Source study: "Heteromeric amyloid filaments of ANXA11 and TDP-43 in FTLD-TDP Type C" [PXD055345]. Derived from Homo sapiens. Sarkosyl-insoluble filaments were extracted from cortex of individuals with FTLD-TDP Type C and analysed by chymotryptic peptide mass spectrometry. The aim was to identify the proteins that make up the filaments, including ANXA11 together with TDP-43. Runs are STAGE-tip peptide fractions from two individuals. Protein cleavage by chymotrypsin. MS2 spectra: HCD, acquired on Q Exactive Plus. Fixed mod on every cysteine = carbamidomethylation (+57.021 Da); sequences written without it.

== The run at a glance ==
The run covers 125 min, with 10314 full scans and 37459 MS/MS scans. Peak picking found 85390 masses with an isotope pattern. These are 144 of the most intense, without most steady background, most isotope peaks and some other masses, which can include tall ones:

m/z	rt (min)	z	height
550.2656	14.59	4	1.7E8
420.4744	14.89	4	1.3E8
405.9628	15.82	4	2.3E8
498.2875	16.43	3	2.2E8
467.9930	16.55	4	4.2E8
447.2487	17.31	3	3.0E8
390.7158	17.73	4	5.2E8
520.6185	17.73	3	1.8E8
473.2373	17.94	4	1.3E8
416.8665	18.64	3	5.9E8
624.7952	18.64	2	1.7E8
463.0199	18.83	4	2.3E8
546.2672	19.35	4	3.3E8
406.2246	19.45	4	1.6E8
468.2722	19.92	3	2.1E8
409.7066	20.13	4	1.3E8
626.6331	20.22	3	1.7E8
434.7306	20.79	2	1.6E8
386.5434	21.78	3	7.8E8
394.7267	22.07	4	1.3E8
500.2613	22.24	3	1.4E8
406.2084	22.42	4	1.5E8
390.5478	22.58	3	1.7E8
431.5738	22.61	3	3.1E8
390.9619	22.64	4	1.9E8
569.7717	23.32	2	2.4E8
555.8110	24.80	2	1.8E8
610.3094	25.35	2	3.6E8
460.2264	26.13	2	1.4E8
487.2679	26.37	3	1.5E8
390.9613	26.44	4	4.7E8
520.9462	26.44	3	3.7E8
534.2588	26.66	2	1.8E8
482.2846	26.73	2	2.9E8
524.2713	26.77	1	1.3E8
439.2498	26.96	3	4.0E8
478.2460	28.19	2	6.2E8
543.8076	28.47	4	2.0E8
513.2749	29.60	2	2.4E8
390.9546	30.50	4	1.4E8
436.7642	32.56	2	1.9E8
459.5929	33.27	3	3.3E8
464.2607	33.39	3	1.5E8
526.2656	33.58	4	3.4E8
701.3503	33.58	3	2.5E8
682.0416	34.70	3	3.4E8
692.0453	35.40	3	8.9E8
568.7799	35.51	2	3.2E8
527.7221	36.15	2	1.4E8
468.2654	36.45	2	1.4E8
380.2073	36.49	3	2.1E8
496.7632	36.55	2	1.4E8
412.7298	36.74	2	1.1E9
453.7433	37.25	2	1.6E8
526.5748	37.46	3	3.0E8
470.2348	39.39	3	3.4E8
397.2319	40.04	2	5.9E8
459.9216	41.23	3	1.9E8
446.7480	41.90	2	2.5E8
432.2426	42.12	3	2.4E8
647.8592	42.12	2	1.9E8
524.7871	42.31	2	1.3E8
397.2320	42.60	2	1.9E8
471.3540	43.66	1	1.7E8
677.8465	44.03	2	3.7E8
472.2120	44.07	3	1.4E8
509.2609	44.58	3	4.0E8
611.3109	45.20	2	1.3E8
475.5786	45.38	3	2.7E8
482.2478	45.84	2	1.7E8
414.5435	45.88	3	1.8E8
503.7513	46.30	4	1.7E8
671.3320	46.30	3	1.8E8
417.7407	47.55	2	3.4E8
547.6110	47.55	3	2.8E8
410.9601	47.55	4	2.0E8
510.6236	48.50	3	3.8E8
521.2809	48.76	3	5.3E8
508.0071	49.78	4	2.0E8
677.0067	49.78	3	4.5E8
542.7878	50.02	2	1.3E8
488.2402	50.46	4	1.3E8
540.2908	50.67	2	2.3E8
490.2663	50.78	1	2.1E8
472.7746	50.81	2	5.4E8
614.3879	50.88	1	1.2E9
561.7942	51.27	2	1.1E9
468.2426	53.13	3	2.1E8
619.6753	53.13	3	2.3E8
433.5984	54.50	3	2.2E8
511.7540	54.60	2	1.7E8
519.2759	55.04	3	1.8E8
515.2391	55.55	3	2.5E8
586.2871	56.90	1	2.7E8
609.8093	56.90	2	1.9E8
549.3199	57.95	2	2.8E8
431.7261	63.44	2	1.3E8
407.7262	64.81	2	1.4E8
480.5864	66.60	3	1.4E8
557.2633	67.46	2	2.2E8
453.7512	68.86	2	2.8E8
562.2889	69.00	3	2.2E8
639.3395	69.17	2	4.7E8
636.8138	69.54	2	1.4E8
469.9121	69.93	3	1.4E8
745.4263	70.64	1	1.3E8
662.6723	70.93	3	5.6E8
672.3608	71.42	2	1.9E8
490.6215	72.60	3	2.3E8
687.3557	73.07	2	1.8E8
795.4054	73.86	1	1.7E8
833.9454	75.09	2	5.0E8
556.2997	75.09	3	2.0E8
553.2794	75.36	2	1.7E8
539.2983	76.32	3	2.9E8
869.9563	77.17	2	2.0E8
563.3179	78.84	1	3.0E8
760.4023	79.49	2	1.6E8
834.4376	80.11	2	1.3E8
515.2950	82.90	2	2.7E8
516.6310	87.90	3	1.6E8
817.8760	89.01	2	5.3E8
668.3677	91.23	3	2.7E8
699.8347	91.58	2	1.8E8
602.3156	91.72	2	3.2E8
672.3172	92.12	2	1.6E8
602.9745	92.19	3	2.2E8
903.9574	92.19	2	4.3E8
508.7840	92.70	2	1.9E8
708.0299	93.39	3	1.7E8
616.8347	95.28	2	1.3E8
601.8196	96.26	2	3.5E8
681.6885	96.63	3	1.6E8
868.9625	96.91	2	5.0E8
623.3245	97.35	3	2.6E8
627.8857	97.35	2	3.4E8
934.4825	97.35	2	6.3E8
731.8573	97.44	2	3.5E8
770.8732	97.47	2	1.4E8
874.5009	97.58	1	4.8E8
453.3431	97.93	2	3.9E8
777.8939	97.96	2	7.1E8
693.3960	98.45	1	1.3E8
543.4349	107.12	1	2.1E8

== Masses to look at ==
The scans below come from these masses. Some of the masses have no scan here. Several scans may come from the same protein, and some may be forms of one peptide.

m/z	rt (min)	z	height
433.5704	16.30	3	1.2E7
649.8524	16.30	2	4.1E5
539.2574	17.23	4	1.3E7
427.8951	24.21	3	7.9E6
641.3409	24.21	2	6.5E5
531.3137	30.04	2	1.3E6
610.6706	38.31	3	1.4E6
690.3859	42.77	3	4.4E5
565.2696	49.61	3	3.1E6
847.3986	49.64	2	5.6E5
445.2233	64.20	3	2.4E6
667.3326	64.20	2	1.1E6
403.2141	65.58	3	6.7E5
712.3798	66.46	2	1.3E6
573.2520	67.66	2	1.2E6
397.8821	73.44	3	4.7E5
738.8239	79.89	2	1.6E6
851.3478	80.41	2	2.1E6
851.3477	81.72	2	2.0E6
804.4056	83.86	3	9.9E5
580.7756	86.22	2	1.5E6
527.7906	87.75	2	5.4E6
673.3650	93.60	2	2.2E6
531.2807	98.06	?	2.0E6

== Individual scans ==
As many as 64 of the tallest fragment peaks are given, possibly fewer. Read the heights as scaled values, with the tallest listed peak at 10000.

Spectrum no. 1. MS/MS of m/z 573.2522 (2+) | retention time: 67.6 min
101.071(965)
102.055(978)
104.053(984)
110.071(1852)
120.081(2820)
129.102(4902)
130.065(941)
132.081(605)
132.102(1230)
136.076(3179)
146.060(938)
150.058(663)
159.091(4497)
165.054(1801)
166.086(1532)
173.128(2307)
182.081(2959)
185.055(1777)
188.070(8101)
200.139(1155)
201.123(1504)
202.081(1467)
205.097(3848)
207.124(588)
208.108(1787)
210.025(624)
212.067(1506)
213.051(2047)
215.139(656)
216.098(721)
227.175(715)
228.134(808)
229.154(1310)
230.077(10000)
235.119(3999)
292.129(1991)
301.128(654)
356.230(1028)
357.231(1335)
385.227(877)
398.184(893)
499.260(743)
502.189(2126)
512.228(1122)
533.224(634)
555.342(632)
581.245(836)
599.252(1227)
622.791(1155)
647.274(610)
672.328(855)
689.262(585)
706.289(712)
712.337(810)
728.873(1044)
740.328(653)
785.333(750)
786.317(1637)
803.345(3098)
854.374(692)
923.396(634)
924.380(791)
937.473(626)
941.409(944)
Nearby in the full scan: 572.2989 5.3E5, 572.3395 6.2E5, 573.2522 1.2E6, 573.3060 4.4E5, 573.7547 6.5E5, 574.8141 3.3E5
Hits:
1. DNLPHYNSW	0.99
Source protein: Sphingolipid delta(4)-desaturase DES1 (DEGS1, O15121)
Labelled peaks: 205.097 y1, 292.129 y2, 706.289 y5, 803.345 y6, 230.077 b2, 740.328 b6, 854.374 b7, 941.409 b8, 689.262 y5-17, 785.333 y6-18, 786.317 y6-17, 212.067 b2-18, 213.051 b2-17, 923.396 b8-18, 924.380 b8-17, 202.081 a2, 712.337 a6, 398.184 int(PHY), 512.228 int(PHYN), 599.252 int(PHYNS), 110.071 imm(H), 136.076 imm(Y), 159.091 imm(W)

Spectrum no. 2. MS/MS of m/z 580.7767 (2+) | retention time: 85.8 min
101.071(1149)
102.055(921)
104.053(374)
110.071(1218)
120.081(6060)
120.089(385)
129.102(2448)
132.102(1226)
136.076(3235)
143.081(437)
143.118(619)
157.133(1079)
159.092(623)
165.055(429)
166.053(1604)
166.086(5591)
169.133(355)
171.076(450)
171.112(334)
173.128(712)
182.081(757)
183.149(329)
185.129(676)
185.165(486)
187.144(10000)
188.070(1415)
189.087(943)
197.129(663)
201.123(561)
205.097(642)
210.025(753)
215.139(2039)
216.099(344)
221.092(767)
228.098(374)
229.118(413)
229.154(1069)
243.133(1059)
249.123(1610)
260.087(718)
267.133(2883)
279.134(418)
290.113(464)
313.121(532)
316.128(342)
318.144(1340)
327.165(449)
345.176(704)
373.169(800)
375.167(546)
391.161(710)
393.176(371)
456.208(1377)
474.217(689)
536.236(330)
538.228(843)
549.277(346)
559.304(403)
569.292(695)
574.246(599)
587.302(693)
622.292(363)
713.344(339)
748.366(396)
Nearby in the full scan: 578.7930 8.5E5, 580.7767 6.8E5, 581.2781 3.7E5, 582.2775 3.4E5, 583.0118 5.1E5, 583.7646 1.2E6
Hits:
1. TISDGIYGSTF	0.95
Source protein: Cytochrome c oxidase subunit 3 (MT-CO3, P00414)
Labelled peaks: 166.086 y1, 267.133 y2, 574.246 y5, 215.139 b2, 474.217 b5, 587.302 b6, 249.123 y2-18, 393.176 y4-18, 197.129 b2-18, 456.208 b5-18, 569.292 b6-18, 187.144 a2, 559.304 a6, 143.118 int(GI-28), 171.076 int(ST-18), 171.112 int(GI), 173.128 int(IS-28), 189.087 int(ST), 201.123 int(IS), 221.092 int(YG), 260.087 int(SDG), 373.169 int(ISDG), 120.081 imm(F), 136.076 imm(Y)

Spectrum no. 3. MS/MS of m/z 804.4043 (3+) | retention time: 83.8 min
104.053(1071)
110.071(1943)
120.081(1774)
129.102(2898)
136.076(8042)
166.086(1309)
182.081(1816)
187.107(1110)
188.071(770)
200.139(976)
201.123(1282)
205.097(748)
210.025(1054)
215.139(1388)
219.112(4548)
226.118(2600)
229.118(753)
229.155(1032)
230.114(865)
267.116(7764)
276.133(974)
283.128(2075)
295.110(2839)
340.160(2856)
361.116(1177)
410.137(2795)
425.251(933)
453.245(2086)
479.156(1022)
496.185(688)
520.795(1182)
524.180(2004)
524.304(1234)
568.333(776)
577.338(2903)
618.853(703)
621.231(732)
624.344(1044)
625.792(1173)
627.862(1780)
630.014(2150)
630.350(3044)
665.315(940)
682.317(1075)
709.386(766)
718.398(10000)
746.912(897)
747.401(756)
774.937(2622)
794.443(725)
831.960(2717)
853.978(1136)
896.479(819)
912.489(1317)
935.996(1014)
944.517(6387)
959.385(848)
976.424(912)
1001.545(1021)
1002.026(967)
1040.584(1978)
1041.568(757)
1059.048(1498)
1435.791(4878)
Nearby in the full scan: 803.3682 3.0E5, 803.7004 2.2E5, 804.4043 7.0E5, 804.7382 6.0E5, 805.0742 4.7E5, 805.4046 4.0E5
Hits:
1. YMDNPQNLPSGSSRVGAIKLTY	0.90
Source protein: Pleckstrin homology domain-containing family A member 1 (PLEKHA1, Q9HB21)
Labelled peaks: 182.081 y1, 283.128 y2, 524.304 y4, 1435.791 y14, 718.398 y14^2, 774.937 y15^2, 831.960 y16^2, 944.517 y18^2, 1001.545 y19^2, 1059.048 y20^2, 295.110 b2, 410.137 b3, 524.180 b4, 621.231 b5, 976.424 b8, 709.386 y14-18^2, 935.996 y18-17^2, 959.385 b8-17, 267.116 a2, 496.185 a4, 215.139 int(LT), 226.118 int(PQ), 340.160 int(NPQ), 361.116 int(MDN), 453.245 int(PQNL), 104.053 imm(M), 136.076 imm(Y)

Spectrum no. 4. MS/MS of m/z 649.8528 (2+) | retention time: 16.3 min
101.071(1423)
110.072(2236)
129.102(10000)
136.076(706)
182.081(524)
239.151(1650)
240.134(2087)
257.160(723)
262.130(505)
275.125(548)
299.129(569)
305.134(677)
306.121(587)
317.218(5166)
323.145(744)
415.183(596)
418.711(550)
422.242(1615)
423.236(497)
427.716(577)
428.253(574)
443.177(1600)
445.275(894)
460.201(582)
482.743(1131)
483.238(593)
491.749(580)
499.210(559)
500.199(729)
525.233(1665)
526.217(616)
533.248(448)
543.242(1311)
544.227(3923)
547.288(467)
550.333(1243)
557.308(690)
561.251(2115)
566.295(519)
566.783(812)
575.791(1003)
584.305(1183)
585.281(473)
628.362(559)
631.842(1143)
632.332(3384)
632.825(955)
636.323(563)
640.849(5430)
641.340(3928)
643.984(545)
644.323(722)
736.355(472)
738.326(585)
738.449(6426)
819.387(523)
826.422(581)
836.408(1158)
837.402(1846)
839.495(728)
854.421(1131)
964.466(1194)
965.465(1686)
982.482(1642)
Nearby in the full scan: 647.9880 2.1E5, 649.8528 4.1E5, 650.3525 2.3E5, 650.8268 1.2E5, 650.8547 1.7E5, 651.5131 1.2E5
Hits:
1. QGHHTPPVQKGL	0.99
Source protein: Cytochrome c oxidase subunit 3 (MT-CO3, P00414)
Labelled peaks: 317.218 y3, 445.275 y4, 738.449 y7, 839.495 y8, 557.308 y10^2, 323.145 b3, 460.201 b4, 561.251 b5, 854.421 b8, 427.716 b8^2, 982.482 b9, 491.749 b9^2, 584.305 b11^2, 428.253 y4-17, 305.134 b3-18, 306.121 b3-17, 443.177 b4-17, 543.242 b5-18, 544.227 b5-17, 738.326 b7-17, 836.408 b8-18, 837.402 b8-17, 418.711 b8-18^2, 964.466 b9-18, 482.743 b9-18^2, 575.791 b11-17^2, 101.071 a1, 640.849 precursor-18^2, 641.340 precursor-17^2, 257.160 int(QK), 275.125 int(HH), 550.333 int(PPVQK), 110.072 imm(H)

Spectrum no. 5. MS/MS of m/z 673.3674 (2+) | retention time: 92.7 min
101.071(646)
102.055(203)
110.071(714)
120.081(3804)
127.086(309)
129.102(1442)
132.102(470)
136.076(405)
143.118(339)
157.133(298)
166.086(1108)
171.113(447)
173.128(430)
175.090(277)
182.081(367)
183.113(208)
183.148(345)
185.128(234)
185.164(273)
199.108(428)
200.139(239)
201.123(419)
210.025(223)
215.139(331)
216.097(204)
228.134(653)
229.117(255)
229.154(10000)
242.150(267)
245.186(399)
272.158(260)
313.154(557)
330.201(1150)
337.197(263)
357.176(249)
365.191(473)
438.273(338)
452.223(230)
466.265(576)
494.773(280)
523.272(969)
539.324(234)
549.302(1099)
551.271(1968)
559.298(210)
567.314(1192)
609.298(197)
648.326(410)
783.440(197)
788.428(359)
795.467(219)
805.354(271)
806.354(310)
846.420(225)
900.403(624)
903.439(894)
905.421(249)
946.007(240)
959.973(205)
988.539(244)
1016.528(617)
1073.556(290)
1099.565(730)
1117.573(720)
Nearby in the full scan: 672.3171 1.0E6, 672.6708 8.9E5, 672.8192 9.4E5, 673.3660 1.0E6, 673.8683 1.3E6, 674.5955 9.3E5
Hits:
1. LGGHWPPTGITPL	0.99
Source protein: Cytochrome c oxidase subunit 3 (MT-CO3, P00414)
Labelled peaks: 132.102 y1, 229.154 y2, 330.201 y3, 795.467 y8, 171.113 b2, 228.134 b3, 365.191 b4, 551.271 b5, 648.326 b6, 846.420 b8, 903.439 b9, 452.223 b9^2, 1016.528 b10, 1117.573 b11, 559.298 b11^2, 1099.565 b11-18, 143.118 a2, 200.139 a3, 337.197 a4, 988.539 a10, 199.108 int(PT), 215.139 int(IT), 272.158 int(TGI), 466.265 int(PPTGI), 567.314 int(PPTGIT), 110.071 imm(H)

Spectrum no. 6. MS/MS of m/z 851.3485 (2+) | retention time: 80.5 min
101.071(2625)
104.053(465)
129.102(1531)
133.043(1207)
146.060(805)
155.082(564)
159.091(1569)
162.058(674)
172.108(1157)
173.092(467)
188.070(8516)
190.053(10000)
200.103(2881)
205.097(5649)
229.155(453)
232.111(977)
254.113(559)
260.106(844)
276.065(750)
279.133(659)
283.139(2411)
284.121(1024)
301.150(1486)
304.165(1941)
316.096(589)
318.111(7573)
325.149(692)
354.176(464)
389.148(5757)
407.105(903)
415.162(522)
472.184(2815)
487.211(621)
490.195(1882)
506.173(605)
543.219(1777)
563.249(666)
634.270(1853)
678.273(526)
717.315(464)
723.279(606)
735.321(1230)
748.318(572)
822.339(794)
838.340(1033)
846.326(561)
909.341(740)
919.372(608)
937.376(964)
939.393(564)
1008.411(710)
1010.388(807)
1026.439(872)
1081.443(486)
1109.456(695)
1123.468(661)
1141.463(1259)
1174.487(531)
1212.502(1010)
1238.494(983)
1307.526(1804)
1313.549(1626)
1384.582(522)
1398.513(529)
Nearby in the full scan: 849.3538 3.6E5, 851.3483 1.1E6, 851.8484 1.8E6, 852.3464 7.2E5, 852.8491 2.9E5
Hits:
1. [Acetyl]-M[Oxidation]QATADSTKMDCVW	0.99
Source protein: Isoform RTN1-C of Reticulon-1 (RTN1, Q16799-3)
Labelled peaks: 205.097 y1, 304.165 y2, 1026.439 y8, 1141.463 y9, 1212.502 y10, 1313.549 y11, 1384.582 y12, 190.053 b1, 318.111 b2, 389.148 b3, 490.195 b4, 1123.468 b10, 1238.494 b11, 748.318 y13-17^2, 254.113 b2-64, 325.149 b3-64, 472.184 b4-18, 543.219 b5-18, 846.326 b8-18, 162.058 a1, 155.082 int(AT-18), 172.108 int(QA-28), 173.092 int(AT), 200.103 int(QA), 232.111 int(CV-28), 260.106 int(CV), 276.065 int(DC), 283.139 int(QAT-18), 301.150 int(QAT), 407.105 int(MDC), 506.173 int(MDCV), 101.071 imm(Q), 104.053 imm(M), 133.043 imm(C(cam)), 159.091 imm(W)

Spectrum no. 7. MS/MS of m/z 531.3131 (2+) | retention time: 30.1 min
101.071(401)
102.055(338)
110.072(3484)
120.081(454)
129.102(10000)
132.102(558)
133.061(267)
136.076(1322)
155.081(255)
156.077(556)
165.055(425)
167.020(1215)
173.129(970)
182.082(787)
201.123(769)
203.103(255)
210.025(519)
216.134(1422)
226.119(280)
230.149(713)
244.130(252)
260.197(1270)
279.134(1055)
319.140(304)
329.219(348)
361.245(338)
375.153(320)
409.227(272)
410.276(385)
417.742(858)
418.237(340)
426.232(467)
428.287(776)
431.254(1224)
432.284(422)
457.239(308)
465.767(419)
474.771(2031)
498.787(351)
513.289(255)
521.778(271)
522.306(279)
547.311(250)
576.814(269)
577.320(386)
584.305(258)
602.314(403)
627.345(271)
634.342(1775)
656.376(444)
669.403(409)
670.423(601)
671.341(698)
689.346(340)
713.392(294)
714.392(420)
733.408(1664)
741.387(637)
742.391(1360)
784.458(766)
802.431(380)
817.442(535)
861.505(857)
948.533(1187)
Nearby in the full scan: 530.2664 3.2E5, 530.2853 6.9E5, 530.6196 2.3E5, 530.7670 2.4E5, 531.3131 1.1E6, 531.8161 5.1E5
Hits:
1. ISKVSDATKL	0.99
Source protein: Pleckstrin homology domain-containing family A member 1 (PLEKHA1, Q9HB21)
Labelled peaks: 132.102 y1, 260.197 y2, 361.245 y3, 432.284 y4, 547.311 y5, 634.342 y6, 733.408 y7, 861.505 y8, 431.254 y8^2, 948.533 y9, 474.771 y9^2, 201.123 b2, 329.219 b3, 428.287 b4, 802.431 b8, 465.767 b9^2, 410.276 b4-18, 173.129 a2, 522.306 precursor-18^2, 375.153 int(SDAT)

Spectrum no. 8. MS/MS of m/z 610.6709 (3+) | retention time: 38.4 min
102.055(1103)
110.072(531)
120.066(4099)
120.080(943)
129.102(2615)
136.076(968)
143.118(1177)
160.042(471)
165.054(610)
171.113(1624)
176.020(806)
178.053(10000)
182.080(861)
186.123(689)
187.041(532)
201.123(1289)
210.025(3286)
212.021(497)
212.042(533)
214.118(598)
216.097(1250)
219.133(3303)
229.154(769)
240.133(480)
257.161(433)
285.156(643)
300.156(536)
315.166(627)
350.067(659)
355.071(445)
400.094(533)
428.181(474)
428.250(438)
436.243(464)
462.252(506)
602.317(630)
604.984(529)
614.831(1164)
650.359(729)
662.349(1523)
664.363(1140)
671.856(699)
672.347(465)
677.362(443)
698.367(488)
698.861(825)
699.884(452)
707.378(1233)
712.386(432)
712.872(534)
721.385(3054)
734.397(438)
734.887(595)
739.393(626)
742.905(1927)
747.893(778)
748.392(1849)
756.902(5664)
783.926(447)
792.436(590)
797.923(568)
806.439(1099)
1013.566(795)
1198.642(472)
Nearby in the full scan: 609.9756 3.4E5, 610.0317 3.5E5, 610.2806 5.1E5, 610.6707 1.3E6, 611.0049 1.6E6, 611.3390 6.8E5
Hits: no confident match

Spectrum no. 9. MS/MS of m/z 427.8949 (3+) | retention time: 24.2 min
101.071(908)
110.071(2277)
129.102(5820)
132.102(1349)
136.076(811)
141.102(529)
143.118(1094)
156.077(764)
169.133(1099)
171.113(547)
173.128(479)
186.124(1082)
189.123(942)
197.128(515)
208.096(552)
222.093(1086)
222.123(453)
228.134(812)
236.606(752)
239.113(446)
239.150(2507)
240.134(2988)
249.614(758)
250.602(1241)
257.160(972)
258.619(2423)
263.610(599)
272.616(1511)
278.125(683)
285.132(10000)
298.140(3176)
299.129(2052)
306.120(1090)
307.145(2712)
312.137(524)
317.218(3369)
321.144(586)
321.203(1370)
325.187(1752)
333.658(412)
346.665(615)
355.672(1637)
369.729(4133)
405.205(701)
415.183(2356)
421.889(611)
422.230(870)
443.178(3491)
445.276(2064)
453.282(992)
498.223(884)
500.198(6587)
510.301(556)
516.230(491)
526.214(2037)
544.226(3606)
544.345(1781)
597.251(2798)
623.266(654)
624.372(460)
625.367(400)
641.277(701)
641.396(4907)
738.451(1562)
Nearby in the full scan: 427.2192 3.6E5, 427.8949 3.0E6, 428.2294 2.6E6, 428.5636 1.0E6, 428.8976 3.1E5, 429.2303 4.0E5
Against scan 4, the neutral mass is about 17.03 Da lighter. Shared peaks include scan 4's y3, y4 and y7. Shifted by that mass: that scan's b3 to 306.120, b4 to 443.178, b5 to 544.226.
Hits:
1. [Gln->pyro-Glu]-QGHHTPPVQKGL	0.99
Source protein: Cytochrome c oxidase subunit 3 (MT-CO3, P00414)
Labelled peaks: 132.102 y1, 189.123 y2, 317.218 y3, 445.276 y4, 544.345 y5, 641.396 y6, 321.203 y6^2, 738.451 y7, 369.729 y7^2, 306.120 b3, 443.178 b4, 222.093 b4^2, 544.226 b5, 272.616 b5^2, 641.277 b6, 321.144 b6^2, 171.113 y2-18, 624.372 y6-17, 526.214 b5-18, 263.610 b5-18^2, 623.266 b6-18, 312.137 b6-18^2, 278.125 a3, 415.183 a4, 516.230 a5, 421.889 precursor-18^3, 325.187 int(PVQ), 453.282 int(PVQK), 510.301 int(PVQKG), 101.071 imm(Q), 110.071 imm(H)

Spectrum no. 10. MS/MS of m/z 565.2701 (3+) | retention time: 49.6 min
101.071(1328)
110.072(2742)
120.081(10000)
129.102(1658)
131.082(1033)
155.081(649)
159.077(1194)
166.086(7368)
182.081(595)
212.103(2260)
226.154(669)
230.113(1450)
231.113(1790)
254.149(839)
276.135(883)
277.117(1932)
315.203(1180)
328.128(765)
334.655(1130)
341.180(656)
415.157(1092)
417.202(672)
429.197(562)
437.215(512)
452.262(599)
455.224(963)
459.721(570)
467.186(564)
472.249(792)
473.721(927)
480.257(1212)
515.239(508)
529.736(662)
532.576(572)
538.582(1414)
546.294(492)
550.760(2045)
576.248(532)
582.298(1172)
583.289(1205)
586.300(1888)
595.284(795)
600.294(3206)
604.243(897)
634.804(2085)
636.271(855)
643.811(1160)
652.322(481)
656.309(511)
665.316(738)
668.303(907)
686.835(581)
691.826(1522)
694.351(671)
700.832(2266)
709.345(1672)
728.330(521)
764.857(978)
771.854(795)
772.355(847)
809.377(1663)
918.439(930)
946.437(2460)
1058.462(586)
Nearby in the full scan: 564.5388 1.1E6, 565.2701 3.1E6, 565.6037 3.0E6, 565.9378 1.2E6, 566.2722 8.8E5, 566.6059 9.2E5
Hits:
1. ASAIHDVDHPGVSNQF	0.99
Source protein: 3',5'-cyclic-AMP phosphodiesterase 4C (PDE4C, Q08493) (or a close relative)
Labelled peaks: 166.086 y1, 159.077 b2, 230.113 b3, 480.257 b5, 595.284 b6, 694.351 b7, 809.377 b8, 946.437 b9, 473.721 b9^2, 550.760 b11^2, 600.294 b12^2, 643.811 b13^2, 700.832 b14^2, 764.857 b15^2, 276.135 y2-18, 277.117 y2-17, 212.103 b3-18, 634.804 b13-18^2, 691.826 b14-18^2, 131.082 a2, 452.262 a5, 918.439 a9, 155.081 int(PG), 254.149 int(PGV), 341.180 int(PGVS), 437.215 int(AIHD), 455.224 int(PGVSN), 467.186 int(HDVD), 101.071 imm(Q), 110.072 imm(H), 120.081 imm(F)

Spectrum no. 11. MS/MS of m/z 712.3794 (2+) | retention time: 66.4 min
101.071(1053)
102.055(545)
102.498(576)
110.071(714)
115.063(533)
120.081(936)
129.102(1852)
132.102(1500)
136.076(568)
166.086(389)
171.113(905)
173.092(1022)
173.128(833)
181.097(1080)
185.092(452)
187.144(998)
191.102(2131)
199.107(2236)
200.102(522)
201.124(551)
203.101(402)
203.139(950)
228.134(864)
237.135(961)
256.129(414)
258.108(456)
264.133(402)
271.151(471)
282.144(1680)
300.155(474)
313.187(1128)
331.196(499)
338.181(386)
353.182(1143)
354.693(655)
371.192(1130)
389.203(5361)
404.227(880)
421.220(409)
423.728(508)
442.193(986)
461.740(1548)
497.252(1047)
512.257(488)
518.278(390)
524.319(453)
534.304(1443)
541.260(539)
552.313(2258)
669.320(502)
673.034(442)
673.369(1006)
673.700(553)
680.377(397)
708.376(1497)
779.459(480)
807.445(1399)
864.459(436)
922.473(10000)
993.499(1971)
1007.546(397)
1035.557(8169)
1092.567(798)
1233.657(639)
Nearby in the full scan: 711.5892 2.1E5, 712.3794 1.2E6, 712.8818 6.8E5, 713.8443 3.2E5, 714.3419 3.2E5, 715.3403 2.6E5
Hits:
1. VHTTLPSQEVQAL as its M+1 isotope	0.90
Source protein: Copper chaperone for superoxide dismutase (CCS, O14618)
Labelled peaks: 132.102 y1, 203.139 y2, 331.196 y3, 237.135 b2, 338.181 b3, 552.313 b5, 864.459 b8, 993.499 b9, 497.252 b9^2, 1092.567 b10, 313.187 y3-18, 421.220 b4-18, 534.304 b5-18, 423.728 b8-18^2, 524.319 a5, 101.071 imm(Q), 102.055 imm(E), 110.071 imm(H)
Probably co-isolated: RNPSGPVVDLPTTA/2 at m/z 712.38, with 191.102 y2, 271.151 b2, 389.203 y4, 512.257 b5, 708.376 b7, 807.445 b8, 922.473 b9, 1035.557 b10, 1233.657 b12

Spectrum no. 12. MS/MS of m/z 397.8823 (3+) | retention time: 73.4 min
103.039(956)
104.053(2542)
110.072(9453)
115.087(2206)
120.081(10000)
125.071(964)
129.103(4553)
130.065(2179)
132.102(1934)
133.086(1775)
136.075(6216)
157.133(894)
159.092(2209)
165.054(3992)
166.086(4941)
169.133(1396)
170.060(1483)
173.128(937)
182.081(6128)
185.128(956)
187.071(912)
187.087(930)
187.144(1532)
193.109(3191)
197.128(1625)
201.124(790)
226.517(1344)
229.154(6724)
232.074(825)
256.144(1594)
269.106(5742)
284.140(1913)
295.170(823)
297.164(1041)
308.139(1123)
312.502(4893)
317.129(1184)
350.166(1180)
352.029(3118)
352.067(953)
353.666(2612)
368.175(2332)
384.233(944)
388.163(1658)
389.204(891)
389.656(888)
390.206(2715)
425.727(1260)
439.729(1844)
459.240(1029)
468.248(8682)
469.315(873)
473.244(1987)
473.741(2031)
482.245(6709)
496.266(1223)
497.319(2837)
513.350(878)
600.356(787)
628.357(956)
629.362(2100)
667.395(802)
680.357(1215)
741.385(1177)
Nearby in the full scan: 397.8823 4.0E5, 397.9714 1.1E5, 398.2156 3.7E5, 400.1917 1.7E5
Hits:
1. HMVKPSPWPL	0.99
Source protein: Cytochrome c oxidase subunit 3 (MT-CO3, P00414)
Labelled peaks: 132.102 y1, 229.154 y2, 269.106 b2, 368.175 b3, 496.266 b4, 297.164 b5^2, 680.357 b6, 389.204 b7^2, 482.245 b8^2, 350.166 b3-18, 473.244 b8-18^2, 104.053 imm(M), 110.072 imm(H), 159.092 imm(W), 473.741 b8-18^2 iso1

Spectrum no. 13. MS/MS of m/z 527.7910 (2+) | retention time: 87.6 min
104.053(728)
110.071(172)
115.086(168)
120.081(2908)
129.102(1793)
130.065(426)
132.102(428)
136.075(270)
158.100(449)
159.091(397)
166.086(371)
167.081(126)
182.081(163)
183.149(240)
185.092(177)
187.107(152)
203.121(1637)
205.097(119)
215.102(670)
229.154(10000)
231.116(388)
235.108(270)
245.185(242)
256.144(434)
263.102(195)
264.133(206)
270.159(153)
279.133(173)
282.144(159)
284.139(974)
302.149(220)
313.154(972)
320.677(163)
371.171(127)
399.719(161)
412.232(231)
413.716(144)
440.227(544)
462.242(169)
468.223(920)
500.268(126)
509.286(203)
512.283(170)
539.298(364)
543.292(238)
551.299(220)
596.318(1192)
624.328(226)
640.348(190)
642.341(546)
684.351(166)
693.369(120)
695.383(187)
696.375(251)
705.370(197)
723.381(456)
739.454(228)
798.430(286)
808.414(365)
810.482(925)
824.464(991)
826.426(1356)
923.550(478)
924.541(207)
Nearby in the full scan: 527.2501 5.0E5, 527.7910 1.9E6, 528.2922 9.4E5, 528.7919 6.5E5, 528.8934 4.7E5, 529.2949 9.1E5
Compared with scan 12, the neutral mass is about 137.06 Da lighter. Shared peaks include scan 12's y1 and y2. Moved by the same mass, divided by the ion's charge: that scan's b3 to 231.116 (b2 here), b6 to 543.292 (b5 here), b7^2 to 320.677 (b6^2 here), b8^2 to 413.716 (b7^2 here).
Hits:
1. MVKPSPWPL	0.99
Source protein: Cytochrome c oxidase subunit 3 (MT-CO3, P00414)
Labelled peaks: 132.102 y1, 229.154 y2, 512.283 y4, 696.375 y6, 824.464 y7, 231.116 b2, 543.292 b5, 640.348 b6, 320.677 b6^2, 826.426 b7, 413.716 b7^2, 462.242 b8^2, 808.414 b7-18, 203.121 a2, 798.430 a7, 167.081 int(PS-18), 185.092 int(PS), 256.144 int(PW-28), 264.133 int(PSP-18), 282.144 int(PSP), 284.139 int(PW), 371.171 int(SPW), 468.223 int(PSPW), 104.053 imm(M), 159.091 imm(W)

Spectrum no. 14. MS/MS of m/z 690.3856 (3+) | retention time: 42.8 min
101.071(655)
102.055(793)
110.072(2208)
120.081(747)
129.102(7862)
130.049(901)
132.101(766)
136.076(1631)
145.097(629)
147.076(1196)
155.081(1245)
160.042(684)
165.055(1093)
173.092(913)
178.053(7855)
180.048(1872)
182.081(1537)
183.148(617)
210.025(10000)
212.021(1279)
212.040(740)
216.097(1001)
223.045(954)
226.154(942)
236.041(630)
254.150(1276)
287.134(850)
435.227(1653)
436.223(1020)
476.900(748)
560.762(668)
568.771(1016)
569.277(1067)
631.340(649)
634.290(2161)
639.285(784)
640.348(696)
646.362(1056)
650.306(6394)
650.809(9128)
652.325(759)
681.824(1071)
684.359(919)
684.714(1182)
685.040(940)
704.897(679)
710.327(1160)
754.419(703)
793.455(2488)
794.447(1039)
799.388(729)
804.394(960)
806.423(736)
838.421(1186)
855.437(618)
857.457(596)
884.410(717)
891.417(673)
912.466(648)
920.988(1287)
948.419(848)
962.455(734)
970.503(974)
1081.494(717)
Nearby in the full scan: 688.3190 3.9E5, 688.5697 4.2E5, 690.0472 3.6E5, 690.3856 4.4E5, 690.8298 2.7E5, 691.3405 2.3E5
Hits:
1. KVQTVSPREPASKVTEQAL as its M+1 isotope	0.85
Source protein: Pleckstrin homology domain-containing family A member 1 (PLEKHA1, Q9HB21)
Labelled peaks: 132.101 y1, 920.988 y17^2, 704.897 b13^2, 912.466 y17-17^2, 101.071 imm(Q), 102.055 imm(E)

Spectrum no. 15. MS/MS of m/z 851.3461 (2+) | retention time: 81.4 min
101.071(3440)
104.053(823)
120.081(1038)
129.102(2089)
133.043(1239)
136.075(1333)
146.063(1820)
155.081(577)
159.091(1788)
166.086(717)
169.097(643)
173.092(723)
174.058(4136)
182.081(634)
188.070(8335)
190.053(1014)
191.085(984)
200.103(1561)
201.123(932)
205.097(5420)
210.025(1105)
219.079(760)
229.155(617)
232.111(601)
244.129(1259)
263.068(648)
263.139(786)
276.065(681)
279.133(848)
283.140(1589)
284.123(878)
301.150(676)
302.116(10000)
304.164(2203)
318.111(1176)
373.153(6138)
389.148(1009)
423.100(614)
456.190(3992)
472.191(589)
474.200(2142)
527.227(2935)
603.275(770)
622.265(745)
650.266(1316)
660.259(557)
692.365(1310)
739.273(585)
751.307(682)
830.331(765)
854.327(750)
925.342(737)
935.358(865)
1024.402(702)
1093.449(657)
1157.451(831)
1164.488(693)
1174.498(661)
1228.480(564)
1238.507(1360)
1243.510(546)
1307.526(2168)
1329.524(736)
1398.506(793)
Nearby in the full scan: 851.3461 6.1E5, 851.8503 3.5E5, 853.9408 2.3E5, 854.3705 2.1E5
The same precursor as scan 6. A modification may sit on another residue here, which would move the fragments between the two sites. The peaks in common include that scan's b11, y1 and y2.
Hits:
1. [Acetyl]-MQATADSTKM[Oxidation]DCVW	0.99
Source protein: Isoform RTN1-C of Reticulon-1 (RTN1, Q16799-3)
Labelled peaks: 205.097 y1, 304.164 y2, 1157.451 y9, 1228.480 y10, 1329.524 y11, 174.058 b1, 302.116 b2, 373.153 b3, 474.200 b4, 660.259 b6, 1238.507 b11, 1398.506 b12, 1164.488 y10-64, 456.190 b4-18, 527.227 b5-18, 830.331 b8-18, 1174.498 b11-64, 146.063 a1, 155.081 int(AT-18), 173.092 int(AT), 200.103 int(QA), 244.129 int(ATA), 263.068 int(M[Oxidation]D), 276.065 int(DC), 283.140 int(QAT-18), 301.150 int(QAT), 423.100 int(M[Oxidation]DC), 101.071 imm(Q), 104.053 imm(M), 133.043 imm(C(cam)), 159.091 imm(W)

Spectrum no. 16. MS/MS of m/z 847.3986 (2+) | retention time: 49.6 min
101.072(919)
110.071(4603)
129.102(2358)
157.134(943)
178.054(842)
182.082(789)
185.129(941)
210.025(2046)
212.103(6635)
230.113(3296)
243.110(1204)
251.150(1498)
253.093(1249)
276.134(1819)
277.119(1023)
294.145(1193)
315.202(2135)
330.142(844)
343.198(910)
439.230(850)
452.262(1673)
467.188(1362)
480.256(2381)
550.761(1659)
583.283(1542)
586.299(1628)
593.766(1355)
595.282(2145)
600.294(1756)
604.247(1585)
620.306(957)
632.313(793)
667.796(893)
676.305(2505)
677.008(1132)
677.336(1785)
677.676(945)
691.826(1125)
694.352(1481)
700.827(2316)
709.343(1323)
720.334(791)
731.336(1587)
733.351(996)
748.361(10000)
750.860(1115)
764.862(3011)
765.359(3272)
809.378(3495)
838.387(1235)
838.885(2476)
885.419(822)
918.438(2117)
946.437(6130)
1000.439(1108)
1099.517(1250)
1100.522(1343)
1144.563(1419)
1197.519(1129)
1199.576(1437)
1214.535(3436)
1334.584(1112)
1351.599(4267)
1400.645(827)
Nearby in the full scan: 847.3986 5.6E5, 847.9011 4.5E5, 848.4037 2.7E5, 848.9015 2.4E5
The same neutral mass as scan 10, at another charge and at about the same time. Shared peaks include scan 10's b6, b7, b8, b9, b11^2, b12^2, b14^2 and b15^2.
Hits:
1. ASAIHDVDHPGVSNQF	0.99
Source protein: 3',5'-cyclic-AMP phosphodiesterase 4C (PDE4C, Q08493) (or a close relative)
Labelled peaks: 294.145 y2, 748.361 y7, 885.419 y8, 1000.439 y9, 1099.517 y10, 1214.535 y11, 1351.599 y12, 676.305 y12^2, 230.113 b3, 343.198 b4, 480.256 b5, 595.282 b6, 694.352 b7, 809.378 b8, 946.437 b9, 1100.522 b11, 550.761 b11^2, 1199.576 b12, 600.294 b12^2, 1400.645 b14, 700.827 b14^2, 764.862 b15^2, 276.134 y2-18, 277.119 y2-17, 731.336 y7-17, 1197.519 y11-17, 1334.584 y12-17, 667.796 y12-17^2, 212.103 b3-18, 691.826 b14-18^2, 315.202 a4, 452.262 a5, 918.438 a9, 838.387 precursor-18^2, 838.885 precursor-17^2, 157.134 int(AI-28), 185.129 int(AI), 243.110 int(NQ), 251.150 int(IH), 253.093 int(HD), 330.142 int(SNQ), 467.188 int(HDVD), 583.283 int(PGVSNQ), 101.072 imm(Q), 110.071 imm(H), 765.359 b15^2 iso1

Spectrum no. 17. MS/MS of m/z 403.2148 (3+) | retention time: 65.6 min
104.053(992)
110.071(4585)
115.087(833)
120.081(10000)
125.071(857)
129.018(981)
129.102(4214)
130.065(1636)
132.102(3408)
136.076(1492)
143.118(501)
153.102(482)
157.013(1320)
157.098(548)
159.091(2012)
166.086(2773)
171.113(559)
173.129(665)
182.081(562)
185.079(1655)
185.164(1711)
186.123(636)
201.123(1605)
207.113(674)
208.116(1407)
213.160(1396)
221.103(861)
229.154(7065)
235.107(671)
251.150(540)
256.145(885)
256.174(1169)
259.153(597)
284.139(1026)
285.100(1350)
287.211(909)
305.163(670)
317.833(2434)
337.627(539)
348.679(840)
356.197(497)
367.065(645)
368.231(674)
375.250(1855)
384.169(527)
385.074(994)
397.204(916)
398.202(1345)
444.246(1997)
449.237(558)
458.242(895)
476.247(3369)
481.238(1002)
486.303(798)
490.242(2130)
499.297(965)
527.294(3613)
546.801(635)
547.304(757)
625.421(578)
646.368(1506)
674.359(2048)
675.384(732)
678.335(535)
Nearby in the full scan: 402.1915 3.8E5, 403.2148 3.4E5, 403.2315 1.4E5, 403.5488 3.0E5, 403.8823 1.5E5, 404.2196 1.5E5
Relative to scan 12, the neutral mass is about 16.00 Da heavier. Shared peaks include scan 12's y1 and y2. Moved by the same mass, divided by the ion's charge: that scan's b2 to 285.100, b3 to 384.169, b5^2 to 305.163, b7^2 to 397.204, b8^2 to 490.242.
Hits:
1. HM[Oxidation]VKPSPWPL	0.99
Source protein: Cytochrome c oxidase subunit 3 (MT-CO3, P00414)
Labelled peaks: 132.102 y1, 229.154 y2, 285.100 b2, 384.169 b3, 305.163 b5^2, 348.679 b6^2, 397.204 b7^2, 490.242 b8^2, 221.103 b2-64, 678.335 b6-18, 481.238 b8-18^2, 104.053 imm(M), 110.071 imm(H), 159.091 imm(W)

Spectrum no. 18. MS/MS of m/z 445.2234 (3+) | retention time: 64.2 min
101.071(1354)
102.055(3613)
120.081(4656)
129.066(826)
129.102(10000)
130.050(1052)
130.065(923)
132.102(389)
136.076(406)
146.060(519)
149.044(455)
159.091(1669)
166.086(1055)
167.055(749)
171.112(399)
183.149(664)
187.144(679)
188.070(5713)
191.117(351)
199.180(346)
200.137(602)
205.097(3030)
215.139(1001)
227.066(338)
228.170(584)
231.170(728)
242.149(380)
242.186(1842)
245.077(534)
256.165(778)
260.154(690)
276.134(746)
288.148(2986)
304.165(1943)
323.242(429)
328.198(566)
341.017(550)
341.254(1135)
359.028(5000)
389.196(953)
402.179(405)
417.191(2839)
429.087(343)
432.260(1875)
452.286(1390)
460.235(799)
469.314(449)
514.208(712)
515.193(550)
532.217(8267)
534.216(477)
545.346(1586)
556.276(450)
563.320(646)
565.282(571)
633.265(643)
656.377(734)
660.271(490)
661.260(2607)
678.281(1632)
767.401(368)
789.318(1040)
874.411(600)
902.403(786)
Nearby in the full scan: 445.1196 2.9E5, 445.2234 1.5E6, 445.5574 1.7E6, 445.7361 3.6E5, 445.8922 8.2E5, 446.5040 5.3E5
Hits:
1. RMEDEQLKVW	0.99
Source protein: Copper chaperone for superoxide dismutase (CCS, O14618)
Labelled peaks: 205.097 y1, 304.165 y2, 432.260 y3, 545.346 y4, 288.148 b2, 417.191 b3, 532.217 b4, 661.260 b5, 789.318 b6, 902.403 b7, 565.282 b9^2, 656.377 y5-17, 514.208 b4-18, 515.193 b4-17, 556.276 b9-18^2, 260.154 a2, 389.196 a3, 633.265 a5, 874.411 a7, 341.254 int(LKV), 469.314 int(QLKV), 101.071 imm(Q), 102.055 imm(E), 159.091 imm(W)

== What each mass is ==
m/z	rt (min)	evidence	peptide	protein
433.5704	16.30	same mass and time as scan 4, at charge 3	QGHHTPPVQKGL	MT-CO3
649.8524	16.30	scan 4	QGHHTPPVQKGL	MT-CO3
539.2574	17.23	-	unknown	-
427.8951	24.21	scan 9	[Gln->pyro-Glu]-QGHHTPPVQKGL	MT-CO3
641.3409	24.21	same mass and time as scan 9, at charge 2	[Gln->pyro-Glu]-QGHHTPPVQKGL	MT-CO3
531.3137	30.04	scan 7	ISKVSDATKL	PLEKHA1
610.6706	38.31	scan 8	unknown	-
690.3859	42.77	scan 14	KVQTVSPREPASKVTEQAL as its M+1 isotope	PLEKHA1
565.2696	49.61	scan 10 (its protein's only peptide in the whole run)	ASAIHDVDHPGVSNQF	PDE4C (or a close relative) (rests on one peptide)
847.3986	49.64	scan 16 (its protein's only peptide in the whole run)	ASAIHDVDHPGVSNQF	PDE4C (or a close relative) (rests on one peptide)
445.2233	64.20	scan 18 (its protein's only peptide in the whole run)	RMEDEQLKVW	CCS (rests on one peptide)
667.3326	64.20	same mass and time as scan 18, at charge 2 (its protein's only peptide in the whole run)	RMEDEQLKVW	CCS (rests on one peptide)
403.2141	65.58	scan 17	HM[Oxidation]VKPSPWPL	MT-CO3
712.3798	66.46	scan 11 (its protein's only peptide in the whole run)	VHTTLPSQEVQAL as its M+1 isotope	CCS (rests on one peptide)
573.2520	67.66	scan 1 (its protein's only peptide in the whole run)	DNLPHYNSW	DEGS1 (rests on one peptide)
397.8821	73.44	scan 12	HMVKPSPWPL	MT-CO3
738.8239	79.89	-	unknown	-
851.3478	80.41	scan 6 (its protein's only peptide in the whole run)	[Acetyl]-M[Oxidation]QATADSTKMDCVW	RTN1 (rests on one peptide)
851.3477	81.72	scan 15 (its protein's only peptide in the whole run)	[Acetyl]-MQATADSTKM[Oxidation]DCVW	RTN1 (rests on one peptide)
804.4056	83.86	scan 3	YMDNPQNLPSGSSRVGAIKLTY	PLEKHA1
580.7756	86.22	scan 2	TISDGIYGSTF	MT-CO3
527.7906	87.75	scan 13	MVKPSPWPL	MT-CO3
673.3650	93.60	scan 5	LGGHWPPTGITPL	MT-CO3
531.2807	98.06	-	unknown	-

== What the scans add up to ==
- Scans 2, 4, 5, 9, 12, 13 and 17: 5 peptides of Cytochrome c oxidase subunit 3 (MT-CO3, P00414). These scans cover residues 9-18, 68-79, 112-124 and 187-197 of its 261 residues.
- Scans 3, 7 and 14: 3 peptides of Pleckstrin homology domain-containing family A member 1 (PLEKHA1, Q9HB21). These scans cover residues 42-73 and 357-375 of its 404 residues.
- Scans 11 and 18: 2 peptides of Copper chaperone for superoxide dismutase (CCS, O14618). These scans cover residues 53-65 and 182-191 of its 274 residues.